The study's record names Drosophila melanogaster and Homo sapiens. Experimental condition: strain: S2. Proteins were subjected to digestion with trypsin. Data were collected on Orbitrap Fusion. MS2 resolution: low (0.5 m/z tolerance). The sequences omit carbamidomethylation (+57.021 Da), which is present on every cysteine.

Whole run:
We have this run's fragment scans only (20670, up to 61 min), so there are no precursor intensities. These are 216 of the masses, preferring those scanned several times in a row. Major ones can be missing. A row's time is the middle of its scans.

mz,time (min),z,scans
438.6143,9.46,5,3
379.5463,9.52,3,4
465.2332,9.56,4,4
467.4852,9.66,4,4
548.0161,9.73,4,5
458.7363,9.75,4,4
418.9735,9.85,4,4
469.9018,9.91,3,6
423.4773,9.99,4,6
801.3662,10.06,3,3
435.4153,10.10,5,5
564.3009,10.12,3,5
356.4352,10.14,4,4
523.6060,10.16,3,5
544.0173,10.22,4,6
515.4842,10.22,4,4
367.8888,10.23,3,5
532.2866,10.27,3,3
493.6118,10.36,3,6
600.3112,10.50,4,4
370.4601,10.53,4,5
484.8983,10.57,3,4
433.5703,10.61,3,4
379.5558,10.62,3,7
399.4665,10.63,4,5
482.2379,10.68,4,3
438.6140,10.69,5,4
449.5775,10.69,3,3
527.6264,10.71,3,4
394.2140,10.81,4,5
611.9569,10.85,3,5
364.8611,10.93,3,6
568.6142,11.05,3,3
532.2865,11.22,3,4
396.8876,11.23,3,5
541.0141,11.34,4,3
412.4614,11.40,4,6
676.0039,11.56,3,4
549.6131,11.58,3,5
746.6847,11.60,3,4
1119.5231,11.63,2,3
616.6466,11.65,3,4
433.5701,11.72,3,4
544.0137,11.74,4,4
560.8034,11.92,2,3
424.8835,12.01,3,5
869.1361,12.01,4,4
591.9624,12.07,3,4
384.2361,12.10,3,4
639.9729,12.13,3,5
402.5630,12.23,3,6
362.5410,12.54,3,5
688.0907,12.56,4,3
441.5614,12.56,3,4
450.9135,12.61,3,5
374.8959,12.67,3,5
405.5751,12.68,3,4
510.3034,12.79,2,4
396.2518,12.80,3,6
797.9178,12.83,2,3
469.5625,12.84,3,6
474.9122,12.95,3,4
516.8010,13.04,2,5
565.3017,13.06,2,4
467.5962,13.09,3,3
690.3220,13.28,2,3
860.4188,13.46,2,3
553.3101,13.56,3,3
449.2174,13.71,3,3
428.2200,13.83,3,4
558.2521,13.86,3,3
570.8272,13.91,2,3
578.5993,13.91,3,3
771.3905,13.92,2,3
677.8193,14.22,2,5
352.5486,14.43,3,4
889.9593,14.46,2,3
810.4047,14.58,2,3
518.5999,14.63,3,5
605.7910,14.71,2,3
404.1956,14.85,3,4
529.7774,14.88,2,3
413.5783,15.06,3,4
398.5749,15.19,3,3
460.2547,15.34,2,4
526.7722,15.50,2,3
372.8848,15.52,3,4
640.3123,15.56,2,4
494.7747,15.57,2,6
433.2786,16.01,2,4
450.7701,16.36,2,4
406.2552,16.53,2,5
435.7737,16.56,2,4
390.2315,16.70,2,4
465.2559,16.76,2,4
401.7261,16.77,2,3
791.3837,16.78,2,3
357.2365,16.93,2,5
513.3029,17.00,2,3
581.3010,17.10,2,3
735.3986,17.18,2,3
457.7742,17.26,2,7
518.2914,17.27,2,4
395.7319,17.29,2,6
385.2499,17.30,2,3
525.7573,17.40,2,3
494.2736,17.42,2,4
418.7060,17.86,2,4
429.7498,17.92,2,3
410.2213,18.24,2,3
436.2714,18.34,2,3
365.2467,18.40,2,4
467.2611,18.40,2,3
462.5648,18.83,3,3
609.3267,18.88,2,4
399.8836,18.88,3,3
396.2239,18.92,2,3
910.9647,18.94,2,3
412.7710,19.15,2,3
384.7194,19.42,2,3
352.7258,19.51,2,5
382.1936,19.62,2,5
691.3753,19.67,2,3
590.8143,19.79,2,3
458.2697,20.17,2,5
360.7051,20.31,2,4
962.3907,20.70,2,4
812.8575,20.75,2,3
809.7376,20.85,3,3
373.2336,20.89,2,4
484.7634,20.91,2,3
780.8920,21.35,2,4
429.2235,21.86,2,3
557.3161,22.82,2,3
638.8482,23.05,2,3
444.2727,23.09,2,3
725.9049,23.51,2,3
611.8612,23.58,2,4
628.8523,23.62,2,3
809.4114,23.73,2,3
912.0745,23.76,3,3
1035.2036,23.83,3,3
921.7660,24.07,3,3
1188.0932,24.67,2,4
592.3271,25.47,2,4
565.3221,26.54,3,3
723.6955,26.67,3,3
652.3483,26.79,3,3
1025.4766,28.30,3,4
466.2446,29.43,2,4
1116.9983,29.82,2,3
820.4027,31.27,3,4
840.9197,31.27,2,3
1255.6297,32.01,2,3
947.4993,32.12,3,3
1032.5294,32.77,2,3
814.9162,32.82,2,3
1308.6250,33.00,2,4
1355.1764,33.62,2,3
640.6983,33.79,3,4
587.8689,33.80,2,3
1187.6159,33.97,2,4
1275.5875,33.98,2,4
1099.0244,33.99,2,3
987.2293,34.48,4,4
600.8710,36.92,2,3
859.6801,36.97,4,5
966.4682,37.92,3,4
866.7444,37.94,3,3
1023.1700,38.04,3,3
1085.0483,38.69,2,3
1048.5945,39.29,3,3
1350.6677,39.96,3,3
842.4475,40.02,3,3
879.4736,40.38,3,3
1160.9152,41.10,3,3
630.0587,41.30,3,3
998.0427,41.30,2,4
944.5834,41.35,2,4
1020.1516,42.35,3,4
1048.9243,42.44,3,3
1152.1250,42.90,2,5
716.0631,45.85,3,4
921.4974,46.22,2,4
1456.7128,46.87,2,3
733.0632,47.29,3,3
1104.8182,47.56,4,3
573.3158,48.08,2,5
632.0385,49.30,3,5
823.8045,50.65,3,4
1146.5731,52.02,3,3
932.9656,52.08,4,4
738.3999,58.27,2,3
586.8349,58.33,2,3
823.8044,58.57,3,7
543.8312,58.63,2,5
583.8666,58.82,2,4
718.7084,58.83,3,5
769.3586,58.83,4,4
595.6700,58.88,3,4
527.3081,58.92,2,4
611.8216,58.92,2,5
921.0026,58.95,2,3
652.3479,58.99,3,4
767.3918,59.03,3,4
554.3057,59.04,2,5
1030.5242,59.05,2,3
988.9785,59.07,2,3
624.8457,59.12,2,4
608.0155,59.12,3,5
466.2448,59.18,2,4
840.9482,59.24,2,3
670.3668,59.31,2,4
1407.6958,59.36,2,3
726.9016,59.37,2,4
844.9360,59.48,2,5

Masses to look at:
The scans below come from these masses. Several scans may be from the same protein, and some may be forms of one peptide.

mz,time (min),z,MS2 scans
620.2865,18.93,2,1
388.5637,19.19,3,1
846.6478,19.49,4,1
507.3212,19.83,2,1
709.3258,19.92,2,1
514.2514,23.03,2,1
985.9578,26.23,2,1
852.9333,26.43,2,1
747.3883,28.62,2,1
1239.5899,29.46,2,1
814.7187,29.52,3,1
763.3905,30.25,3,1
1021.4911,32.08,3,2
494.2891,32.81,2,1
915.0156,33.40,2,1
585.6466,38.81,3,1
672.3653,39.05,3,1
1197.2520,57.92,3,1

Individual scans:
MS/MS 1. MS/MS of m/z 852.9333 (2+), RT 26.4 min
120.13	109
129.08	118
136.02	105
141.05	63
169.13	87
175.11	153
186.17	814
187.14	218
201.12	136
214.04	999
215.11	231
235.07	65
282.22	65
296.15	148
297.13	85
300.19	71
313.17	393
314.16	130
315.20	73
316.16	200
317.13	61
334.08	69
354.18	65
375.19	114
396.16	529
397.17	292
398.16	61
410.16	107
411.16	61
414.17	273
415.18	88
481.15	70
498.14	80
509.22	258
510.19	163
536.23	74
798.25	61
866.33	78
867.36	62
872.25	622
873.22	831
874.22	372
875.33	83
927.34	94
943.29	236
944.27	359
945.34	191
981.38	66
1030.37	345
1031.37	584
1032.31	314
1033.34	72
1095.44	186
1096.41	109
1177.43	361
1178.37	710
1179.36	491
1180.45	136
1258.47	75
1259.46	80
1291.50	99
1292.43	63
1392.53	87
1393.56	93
Shortlist:
1. FSVLYNDSQYIVTR (prob. 90%)
Source protein: Without children, isoform B (woc, A8JRE3)
Annotated peaks: imm(Y) 136.02, y1 175.11, b2 235.07, b3-H2O 316.16, b3 334.08, y3 375.19, y7 866.33, y8 981.38, y9 1095.44, y9 iso1 1096.41, y10 1258.47

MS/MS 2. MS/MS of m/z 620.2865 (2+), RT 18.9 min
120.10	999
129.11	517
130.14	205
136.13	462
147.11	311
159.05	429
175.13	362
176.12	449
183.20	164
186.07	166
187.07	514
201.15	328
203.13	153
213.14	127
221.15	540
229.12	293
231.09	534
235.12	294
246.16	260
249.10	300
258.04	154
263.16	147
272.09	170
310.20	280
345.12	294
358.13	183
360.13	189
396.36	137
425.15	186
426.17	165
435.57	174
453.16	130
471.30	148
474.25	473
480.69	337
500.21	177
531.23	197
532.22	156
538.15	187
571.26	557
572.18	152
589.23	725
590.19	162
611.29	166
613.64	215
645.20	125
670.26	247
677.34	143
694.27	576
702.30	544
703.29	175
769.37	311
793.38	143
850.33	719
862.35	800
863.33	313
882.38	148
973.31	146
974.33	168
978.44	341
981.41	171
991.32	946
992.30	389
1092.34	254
Shortlist:
1. FTECLDEVAR (prob. 99%)
Source protein: Without children, isoform B (woc, A8JRE3)
Annotated peaks: y1 175.13, a2 221.15, y2-NH3 229.12, b2-H2O 231.09, y2 246.16, b2 249.10, y3 345.12, b3-H2O 360.13, y4 474.25, b4 538.15, y5 589.23, y5 iso1 590.19, precursor-H2O 2+ 611.29, y6 702.30, y6 iso1 703.29, y7 862.35, y7 iso1 863.33, y8-NH3 974.33, y8 991.32, y8 iso1 992.30, y9 1092.34

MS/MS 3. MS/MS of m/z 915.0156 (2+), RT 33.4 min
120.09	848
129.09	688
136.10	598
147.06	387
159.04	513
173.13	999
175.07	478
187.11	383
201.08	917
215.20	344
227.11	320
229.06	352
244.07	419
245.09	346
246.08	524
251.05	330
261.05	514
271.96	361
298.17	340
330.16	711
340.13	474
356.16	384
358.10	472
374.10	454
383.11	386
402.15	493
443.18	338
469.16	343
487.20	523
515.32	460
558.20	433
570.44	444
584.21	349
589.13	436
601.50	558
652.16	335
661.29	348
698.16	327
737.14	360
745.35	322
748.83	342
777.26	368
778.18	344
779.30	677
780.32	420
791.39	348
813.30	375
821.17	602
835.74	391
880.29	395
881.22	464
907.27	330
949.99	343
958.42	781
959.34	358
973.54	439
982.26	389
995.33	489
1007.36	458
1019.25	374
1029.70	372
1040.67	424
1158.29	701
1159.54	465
Shortlist:
1. MELVITLAPNYPLGAVK (prob. 90%)
Source protein: E3 ubiquitin-protein ligase listerin (Ltn1, Q9VW09)
Annotated peaks: imm(Y) 136.10, y1 147.06, y2 246.08, b2 261.05, y4-H2O or b3-H2O 356.16, y4 or b3 374.10, y5 487.20, y10 2+ 515.32, y6 584.21, y9 958.42, y9 iso1 959.34

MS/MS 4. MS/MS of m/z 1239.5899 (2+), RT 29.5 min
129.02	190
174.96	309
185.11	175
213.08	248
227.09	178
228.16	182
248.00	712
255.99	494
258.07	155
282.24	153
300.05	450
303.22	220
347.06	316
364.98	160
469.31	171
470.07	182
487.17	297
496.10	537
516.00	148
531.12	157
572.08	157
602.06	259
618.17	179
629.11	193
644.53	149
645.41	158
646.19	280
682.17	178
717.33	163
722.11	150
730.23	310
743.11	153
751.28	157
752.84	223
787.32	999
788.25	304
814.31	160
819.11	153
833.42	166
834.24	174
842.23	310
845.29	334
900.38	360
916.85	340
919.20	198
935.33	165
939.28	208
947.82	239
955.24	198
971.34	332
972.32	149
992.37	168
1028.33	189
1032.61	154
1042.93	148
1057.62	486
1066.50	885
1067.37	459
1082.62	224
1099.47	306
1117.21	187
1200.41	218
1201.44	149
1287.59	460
Shortlist:
1. SCVPDSPVWYSTQALGQDALQR (prob. 99%)
Source protein: Without children, isoform B (woc, A8JRE3)
Annotated peaks: y1 174.96, b2 248.00, y2 303.22, b3 347.06, y4-NH3 470.07, y4 487.17, a5 531.12, a6 618.17, y12 2+ 644.53, b6 646.19, y6 730.23, b7 743.11, y7 787.32, y7 iso1 788.25, a8 814.31, b8 842.23, y8 900.38, y16 2+ 916.85, y9 971.34, y9 iso1 972.32, b9 1028.33, y19 2+ 1066.50, y10 1099.47, y11 1200.41, y11 iso1 1201.44, y12 1287.59

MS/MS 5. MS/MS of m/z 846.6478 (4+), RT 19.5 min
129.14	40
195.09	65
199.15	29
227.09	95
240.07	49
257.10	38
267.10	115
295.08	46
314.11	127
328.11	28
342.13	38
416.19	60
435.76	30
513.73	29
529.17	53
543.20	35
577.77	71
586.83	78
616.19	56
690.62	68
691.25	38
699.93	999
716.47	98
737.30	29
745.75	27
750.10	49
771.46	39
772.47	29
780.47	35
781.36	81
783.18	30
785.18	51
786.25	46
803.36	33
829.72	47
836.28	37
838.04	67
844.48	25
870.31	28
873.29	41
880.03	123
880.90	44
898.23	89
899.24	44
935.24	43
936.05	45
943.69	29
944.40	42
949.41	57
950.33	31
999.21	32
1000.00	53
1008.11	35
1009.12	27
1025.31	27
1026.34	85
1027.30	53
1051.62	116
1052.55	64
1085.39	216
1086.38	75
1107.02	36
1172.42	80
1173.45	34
Shortlist:
1. GGEMDHSALQQQSQQAQQPQEKPDAQMFLK (prob. 99%)
Source protein: Without children, isoform B (woc, A8JRE3)
Annotated peaks: b3-NH3 227.09, b6 2+ 314.11, y12 2+ 716.47, y6 737.30, b8 785.18, y15 2+ 880.03, b9 898.23, b9 iso1 899.24, y8 949.41, y8 iso1 950.33, b10 1026.34, b10 iso1 1027.30, y18 2+ 1051.62

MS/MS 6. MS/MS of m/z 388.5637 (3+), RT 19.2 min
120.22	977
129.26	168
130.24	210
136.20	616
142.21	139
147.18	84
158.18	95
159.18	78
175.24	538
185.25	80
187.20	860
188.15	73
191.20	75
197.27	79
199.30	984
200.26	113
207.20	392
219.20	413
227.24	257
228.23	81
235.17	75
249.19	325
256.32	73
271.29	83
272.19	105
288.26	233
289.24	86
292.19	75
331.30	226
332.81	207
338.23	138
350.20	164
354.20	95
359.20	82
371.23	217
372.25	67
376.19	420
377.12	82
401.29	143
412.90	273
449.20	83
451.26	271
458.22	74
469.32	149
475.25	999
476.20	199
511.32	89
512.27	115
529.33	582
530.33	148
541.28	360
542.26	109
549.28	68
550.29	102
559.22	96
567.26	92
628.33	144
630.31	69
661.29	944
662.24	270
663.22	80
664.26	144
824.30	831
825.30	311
Shortlist:
1. VLSLKYSTPR (prob. 25%)
2. DRSKFGALLR as its M+1 isotope (prob. 10%)
More than one sequence is compatible with the scan.
Source protein: PDZ domain-containing protein 2 (PDZD2, O15018, Homo sapiens), if the peptide is right
Annotated peaks for the first candidate: imm(Y) 136.20, y1 175.24, a2 185.25, y3 2+ 187.20, b5 2+ 271.29, y2 272.19, y6 2+ 376.19, b5 541.28, b5 iso1 542.26

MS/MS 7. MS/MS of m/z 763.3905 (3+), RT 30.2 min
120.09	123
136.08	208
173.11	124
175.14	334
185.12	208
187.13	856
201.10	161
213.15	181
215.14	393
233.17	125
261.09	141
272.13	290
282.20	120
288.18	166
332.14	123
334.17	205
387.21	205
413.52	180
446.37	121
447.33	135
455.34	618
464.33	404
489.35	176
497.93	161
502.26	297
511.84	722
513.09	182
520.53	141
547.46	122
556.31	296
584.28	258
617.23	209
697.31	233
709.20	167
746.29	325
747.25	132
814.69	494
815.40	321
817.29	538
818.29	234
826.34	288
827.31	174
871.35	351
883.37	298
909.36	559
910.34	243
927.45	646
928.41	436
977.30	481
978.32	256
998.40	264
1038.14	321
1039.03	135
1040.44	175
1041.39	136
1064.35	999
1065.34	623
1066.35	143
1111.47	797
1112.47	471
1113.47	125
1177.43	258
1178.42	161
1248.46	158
Shortlist:
1. RAEINLETLAISCAEDDVLR (prob. 99%)
Source protein: Cleavage and polyadenylation specificity factor 73 (Cpsf73, Q9VE51)
Annotated peaks: y1 175.14, y2 288.18, y3 387.21, b8 2+ 464.33, y8 2+ 489.35, y4 502.26, b10 2+ 556.31, b5 584.28, y5 617.23, b6 697.31, y6 746.29, y6 iso1 747.25, y7 817.29, y7 iso1 818.29, b7 826.34, b7 iso1 827.31, b8-H2O 909.36, b8 927.45, b8 iso1 928.41, y8 977.30, y8 iso1 978.32, b9 1040.44, b9 iso1 1041.39, y9 1064.35, y9 iso1 1065.34, b10 1111.47, b10 iso1 1112.47, y10 1177.43, y10 iso1 1178.42, y11 1248.46

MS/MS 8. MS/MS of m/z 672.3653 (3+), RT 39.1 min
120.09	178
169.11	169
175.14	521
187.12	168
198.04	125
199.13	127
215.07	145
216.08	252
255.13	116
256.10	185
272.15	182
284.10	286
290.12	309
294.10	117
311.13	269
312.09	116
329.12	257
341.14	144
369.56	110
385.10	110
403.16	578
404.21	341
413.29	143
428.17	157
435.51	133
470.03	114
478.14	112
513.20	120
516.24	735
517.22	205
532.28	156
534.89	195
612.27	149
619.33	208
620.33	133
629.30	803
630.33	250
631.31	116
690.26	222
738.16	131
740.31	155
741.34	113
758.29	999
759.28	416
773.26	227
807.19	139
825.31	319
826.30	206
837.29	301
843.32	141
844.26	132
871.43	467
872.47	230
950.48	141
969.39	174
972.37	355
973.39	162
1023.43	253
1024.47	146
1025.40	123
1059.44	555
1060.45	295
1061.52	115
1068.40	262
Shortlist:
1. QSIPWGSSLSTLELLLDR (prob. 99%)
Source protein: Cleavage and polyadenylation specificity factor 73 (Cpsf73, Q9VE51)
Annotated peaks: y1 175.14, b2-H2O 198.04, b2 216.08, y2 290.12, b3-H2O 311.13, b3 329.12, y3 403.16, b10-H2O 2+ 513.20, y4 516.24, y4 iso1 517.22, b5 612.27, y5 629.30, y6 758.29, y6 iso1 759.28, b15 2+ 807.19, b8-H2O 825.31, b8 843.32, y7 871.43, y7 iso1 872.47, y8 972.37, y8 iso1 973.39, y9 1059.44, y9 iso1 1060.45

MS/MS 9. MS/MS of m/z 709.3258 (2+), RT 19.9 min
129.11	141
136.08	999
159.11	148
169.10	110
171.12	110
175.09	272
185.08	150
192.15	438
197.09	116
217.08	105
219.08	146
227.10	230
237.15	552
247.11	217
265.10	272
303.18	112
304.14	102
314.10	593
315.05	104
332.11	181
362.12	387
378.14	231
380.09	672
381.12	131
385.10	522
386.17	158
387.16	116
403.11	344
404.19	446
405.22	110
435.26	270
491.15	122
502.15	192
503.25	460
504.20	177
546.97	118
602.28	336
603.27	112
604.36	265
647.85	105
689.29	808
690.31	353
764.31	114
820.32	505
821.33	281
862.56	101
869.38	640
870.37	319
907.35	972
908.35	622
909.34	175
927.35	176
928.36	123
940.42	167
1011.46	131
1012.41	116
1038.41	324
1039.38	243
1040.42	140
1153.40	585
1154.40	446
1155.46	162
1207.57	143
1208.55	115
Shortlist:
1. YTDMSMSVVTQR (prob. 99%)
Source protein: Cleavage and polyadenylation specificity factor 73 (Cpsf73, Q9VE51)
Annotated peaks: y1 175.09, a2 237.15, b2-H2O 247.11, b2 265.10, y2 303.18, b3-H2O 362.12, b3 380.09, b3 iso1 381.12, y3 404.19, y3 iso1 405.22, y4 503.25, y4 iso1 504.20, y5 602.28, y5 iso1 603.27, y6 689.29, y6 iso1 690.31, y7 820.32, y7 iso1 821.33, y8 907.35, y8 iso1 908.35, y9 1038.41, y9 iso1 1039.38, y10 1153.40, y10 iso1 1154.40

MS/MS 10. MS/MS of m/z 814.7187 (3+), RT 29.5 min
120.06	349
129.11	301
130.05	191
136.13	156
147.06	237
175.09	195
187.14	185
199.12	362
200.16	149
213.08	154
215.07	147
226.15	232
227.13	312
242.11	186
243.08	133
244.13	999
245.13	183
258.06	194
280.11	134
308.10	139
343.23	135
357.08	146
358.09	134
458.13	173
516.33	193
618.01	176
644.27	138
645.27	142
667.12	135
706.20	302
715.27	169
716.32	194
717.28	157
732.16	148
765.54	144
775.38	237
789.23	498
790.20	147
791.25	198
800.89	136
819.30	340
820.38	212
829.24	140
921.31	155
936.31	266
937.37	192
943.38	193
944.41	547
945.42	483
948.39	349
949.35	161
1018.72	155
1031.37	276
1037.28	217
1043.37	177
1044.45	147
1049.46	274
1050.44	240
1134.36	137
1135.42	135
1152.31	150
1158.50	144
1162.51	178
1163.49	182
Shortlist:
1. FRECLIETLQDTFGDNCVPK (prob. 99%)
Source protein: Cleavage and polyadenylation specificity factor 73 (Cpsf73, Q9VE51)
Annotated peaks: imm(F) 120.06, y1 147.06, y2 244.13, y3 343.23, b5 706.20, y6 732.16, y7 789.23, y7 iso1 790.20, b6 819.30, b6 iso1 820.38, y8 936.31, y8 iso1 937.37, b7 948.39, b7 iso1 949.35, b8-H2O 1031.37, y9 1037.28, b8 1049.46, y10 1152.31, b9 1162.51

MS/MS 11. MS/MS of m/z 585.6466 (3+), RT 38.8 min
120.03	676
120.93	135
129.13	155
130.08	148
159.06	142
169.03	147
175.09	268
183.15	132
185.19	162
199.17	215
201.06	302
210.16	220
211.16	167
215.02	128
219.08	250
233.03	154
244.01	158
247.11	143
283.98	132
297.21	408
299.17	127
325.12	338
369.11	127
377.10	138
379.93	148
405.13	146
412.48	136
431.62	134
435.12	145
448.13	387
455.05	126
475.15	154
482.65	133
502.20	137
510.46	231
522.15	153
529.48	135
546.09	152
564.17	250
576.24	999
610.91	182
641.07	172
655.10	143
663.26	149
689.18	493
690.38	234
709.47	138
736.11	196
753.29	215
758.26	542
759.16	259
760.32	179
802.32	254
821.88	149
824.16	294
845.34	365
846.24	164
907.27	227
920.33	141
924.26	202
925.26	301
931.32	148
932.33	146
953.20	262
Shortlist:
1. WNEPLIAELLQCIR (prob. 99%)
Source protein: E3 ubiquitin-protein ligase listerin (Ltn1, Q9VW09)
Annotated peaks: imm(W) 159.06, y1 175.09, b2-NH3 283.98, y3 448.13, y4 576.24, y11 2+ 663.26, y5 689.18, b6 753.29, y6 802.32, y7 931.32

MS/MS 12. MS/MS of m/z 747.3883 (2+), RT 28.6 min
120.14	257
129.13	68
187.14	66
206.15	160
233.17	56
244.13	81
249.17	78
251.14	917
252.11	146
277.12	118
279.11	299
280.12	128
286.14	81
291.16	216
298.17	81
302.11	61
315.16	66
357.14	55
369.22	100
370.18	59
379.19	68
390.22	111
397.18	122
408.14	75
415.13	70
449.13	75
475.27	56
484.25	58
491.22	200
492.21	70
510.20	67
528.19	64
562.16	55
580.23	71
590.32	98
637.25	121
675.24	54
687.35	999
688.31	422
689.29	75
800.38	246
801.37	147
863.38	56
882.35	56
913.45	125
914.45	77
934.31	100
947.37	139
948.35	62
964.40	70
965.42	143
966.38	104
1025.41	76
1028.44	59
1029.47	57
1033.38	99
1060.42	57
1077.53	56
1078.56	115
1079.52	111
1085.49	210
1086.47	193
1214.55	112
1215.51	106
Shortlist:
1. MFEGDLLPVTVSGK as its M+1 isotope (prob. 99%)
Source protein: Cleavage and polyadenylation specificity factor 73 (Cpsf73, Q9VE51)
Annotated peaks: imm(F) 120.14, y1-H2O 129.13, y2-NH3 187.14, a2 251.14, b2 279.11, y3 291.16, y4 390.22, b3 408.14, y5 491.22, y5 iso1 492.21, b5-H2O 562.16, b5 580.23, y6 590.32, b6-H2O 675.24, y7 687.35, y7 iso1 688.31, y8 800.38, y8 iso1 801.37, y9 913.45, y9 iso1 914.45, y10 1028.44, y11 or b10-H2O 1085.49, y12 1214.55, y12 iso1 1215.51

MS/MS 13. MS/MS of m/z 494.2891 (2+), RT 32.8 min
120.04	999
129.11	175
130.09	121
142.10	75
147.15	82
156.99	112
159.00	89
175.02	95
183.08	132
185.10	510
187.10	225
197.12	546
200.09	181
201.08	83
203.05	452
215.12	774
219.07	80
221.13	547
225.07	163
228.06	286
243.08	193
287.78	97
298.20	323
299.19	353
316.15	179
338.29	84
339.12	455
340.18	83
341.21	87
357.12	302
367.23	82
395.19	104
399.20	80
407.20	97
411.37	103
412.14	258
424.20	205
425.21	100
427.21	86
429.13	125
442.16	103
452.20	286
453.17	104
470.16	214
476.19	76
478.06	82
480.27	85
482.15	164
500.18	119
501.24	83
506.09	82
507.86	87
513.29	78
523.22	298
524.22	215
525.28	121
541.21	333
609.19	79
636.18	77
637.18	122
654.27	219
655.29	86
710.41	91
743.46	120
Shortlist:
1. EINIALLTT (prob. 99%)
Source protein: Without children, isoform B (woc, A8JRE3)
Annotated peaks: y1 120.04, y2-H2O 203.05, a2 215.12, y2 221.13, b2-H2O 225.07, b2 243.08, y3-H2O 316.15, b3-H2O 339.12, b3 357.12, b4-H2O 452.20, b4 470.16, a5 513.29, b5-H2O 523.22, b5 541.21, b6-H2O 636.18, b6 654.27, b6 iso1 655.29

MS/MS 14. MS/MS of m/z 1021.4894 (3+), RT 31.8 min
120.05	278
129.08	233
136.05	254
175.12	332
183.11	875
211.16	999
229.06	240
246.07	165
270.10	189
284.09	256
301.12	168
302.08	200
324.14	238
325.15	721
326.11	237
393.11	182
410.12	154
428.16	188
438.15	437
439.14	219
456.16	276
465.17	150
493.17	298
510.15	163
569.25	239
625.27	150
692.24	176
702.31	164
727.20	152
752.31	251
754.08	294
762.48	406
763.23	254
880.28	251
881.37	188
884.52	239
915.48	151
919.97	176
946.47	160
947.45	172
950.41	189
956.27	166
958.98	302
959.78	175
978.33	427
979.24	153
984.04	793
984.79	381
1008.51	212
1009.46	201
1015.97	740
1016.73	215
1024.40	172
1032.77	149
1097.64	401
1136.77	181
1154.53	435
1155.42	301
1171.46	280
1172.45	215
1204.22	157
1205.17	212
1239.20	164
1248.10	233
Shortlist:
1. LPLNMSVDYISFSAHTDYQQTSEFIR (prob. 99%)
Source protein: Cleavage and polyadenylation specificity factor 73 (Cpsf73, Q9VE51)
Annotated peaks: imm(F) 120.05, imm(Y) 136.05, y1 175.12, a2 183.11, b2 211.16, y2-H2O 270.10, b3 324.14, b4 438.15, b5 569.25, y6 752.31, y7 880.28, y15 2+ 915.48, b17 2+ 946.47, y16 2+ 958.98, y25 3+ 984.04, y8 1008.51, y19 2+ 1154.53, y9 1171.46, y9 iso1 1172.45, y20 2+ 1204.22

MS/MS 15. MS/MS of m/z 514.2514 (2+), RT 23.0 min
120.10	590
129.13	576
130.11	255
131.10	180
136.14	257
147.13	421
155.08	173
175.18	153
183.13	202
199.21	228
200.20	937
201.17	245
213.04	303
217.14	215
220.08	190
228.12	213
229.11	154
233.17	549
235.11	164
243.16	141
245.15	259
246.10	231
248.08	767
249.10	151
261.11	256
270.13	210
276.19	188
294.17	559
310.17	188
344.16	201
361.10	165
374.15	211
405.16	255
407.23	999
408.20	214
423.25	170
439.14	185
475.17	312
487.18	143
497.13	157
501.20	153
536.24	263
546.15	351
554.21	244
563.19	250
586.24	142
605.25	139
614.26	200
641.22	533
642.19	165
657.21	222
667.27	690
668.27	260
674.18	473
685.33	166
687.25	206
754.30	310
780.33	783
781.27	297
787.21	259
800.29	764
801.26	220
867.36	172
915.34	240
Shortlist:
1. SCIMLEFK (prob. 99%)
Source protein: Cleavage and polyadenylation specificity factor 73 (Cpsf73, Q9VE51)
Annotated peaks: imm(F) 120.10, y1-H2O 129.13, y1 147.13, a2 220.08, b2 248.08, y2-H2O 276.19, y2 294.17, b3 361.10, y3-H2O 405.16, y3 423.25, y4 536.24, b5 605.25, y5 667.27, y5 iso1 668.27, y6 780.33, y6 iso1 781.27

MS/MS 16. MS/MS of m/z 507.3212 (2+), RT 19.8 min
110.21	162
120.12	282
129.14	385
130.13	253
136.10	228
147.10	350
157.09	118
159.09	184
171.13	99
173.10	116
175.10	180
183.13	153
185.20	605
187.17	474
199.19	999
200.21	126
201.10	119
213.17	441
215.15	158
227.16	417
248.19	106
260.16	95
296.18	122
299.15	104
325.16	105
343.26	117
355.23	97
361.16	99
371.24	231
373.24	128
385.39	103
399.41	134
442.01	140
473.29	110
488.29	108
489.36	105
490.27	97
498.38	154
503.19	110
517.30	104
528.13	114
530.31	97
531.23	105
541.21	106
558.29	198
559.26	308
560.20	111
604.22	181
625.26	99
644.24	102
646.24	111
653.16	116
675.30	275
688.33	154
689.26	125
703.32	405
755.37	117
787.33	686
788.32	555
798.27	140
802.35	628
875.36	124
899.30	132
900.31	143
Shortlist:
1. LITQANLLK (prob. 90%)
Annotated peaks: y1-H2O 129.14, y1 147.10, a2 199.19, b2 227.16, y2 260.16, y3-H2O 355.23, y3 373.24, precursor-H2O 2+ 498.38, y5 558.29, y7 787.33

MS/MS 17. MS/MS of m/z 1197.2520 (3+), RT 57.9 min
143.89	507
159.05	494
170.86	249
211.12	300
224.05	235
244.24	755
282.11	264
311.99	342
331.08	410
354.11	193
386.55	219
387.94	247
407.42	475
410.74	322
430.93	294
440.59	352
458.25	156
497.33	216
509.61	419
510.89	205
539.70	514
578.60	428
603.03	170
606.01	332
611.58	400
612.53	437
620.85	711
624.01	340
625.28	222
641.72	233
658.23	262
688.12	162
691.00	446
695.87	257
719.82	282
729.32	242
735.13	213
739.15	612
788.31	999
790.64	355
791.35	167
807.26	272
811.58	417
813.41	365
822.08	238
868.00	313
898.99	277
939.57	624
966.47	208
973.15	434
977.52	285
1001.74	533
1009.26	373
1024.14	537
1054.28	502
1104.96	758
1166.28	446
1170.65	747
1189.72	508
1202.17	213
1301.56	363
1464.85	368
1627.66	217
Shortlist: no peptide assigned

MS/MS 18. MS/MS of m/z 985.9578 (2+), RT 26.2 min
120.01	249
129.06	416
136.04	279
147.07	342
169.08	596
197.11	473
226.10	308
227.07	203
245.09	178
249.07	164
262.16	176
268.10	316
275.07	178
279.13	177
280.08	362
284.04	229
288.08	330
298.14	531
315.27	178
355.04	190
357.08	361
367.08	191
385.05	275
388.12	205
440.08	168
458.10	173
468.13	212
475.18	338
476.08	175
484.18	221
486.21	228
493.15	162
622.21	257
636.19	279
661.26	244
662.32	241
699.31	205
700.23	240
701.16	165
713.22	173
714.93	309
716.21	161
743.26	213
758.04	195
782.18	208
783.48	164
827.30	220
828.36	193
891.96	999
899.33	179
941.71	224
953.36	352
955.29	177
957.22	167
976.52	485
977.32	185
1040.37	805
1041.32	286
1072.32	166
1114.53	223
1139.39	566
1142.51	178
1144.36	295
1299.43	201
Shortlist:
1. TSPVTWCVSGNCFSLQK (prob. 99%)
Source protein: Cell division cycle protein 27 homolog (Cdc27, Q9VS37)
Annotated peaks: imm(F) 120.01, y1-H2O 129.06, y1 147.07, b3-H2O 268.10, y2 275.07, a4 357.08, b4-H2O 367.08, b4 385.05, y3 388.12, a5 or y4-NH3 458.10, b5-H2O 468.13, y4 475.18, b5 486.21, y5 622.21, y12 2+ 743.26, y6 782.18, y15 2+ 891.96, y8 953.36, precursor-H2O 2+ 976.52, y9 1040.37, y9 iso1 1041.32, y10 1139.39, y11 1299.43

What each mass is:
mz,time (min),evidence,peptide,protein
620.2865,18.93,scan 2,FTECLDEVAR,woc
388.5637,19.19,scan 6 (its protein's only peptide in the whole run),VLSLKYSTPR (only a guess),"PDZD2, if the peptide is right (rests on one peptide)"
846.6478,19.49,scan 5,GGEMDHSALQQQSQQAQQPQEKPDAQMFLK,woc
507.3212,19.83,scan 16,LITQANLLK,-
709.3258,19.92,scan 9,YTDMSMSVVTQR,Cpsf73
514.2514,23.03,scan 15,SCIMLEFK,Cpsf73
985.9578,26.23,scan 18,TSPVTWCVSGNCFSLQK,Cdc27
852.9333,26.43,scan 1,FSVLYNDSQYIVTR,woc
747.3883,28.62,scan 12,MFEGDLLPVTVSGK as its M+1 isotope,Cpsf73
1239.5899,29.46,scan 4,SCVPDSPVWYSTQALGQDALQR,woc
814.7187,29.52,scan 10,FRECLIETLQDTFGDNCVPK,Cpsf73
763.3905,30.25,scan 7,RAEINLETLAISCAEDDVLR,Cpsf73
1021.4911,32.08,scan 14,LPLNMSVDYISFSAHTDYQQTSEFIR,Cpsf73
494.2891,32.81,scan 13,EINIALLTT,woc
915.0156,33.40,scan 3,MELVITLAPNYPLGAVK,Ltn1
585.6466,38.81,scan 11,WNEPLIAELLQCIR,Ltn1
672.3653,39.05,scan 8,QSIPWGSSLSTLELLLDR,Cpsf73
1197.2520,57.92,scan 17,unknown,-

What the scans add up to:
- Scans 1, 2, 4, 5 and 13: 5 peptides of Without children, isoform B (woc, A8JRE3). These scans cover residues 1387-1416, 1510-1519, 1521-1534, 1664-1685 and 1695-1703 of its 1703 residues.
- Scans 3 and 11: 2 peptides of E3 ubiquitin-protein ligase listerin (Ltn1, Q9VW09). These scans cover residues 1006-1019 and 1629-1645 of its 1747 residues.
- Scans 7, 8, 9, 10, 12, 14 and 15: 7 peptides of Cleavage and polyadenylation specificity factor 73 (Cpsf73, Q9VE51). These scans cover residues 32-39, 388-413, 509-538 and 613-666 of its 684 residues.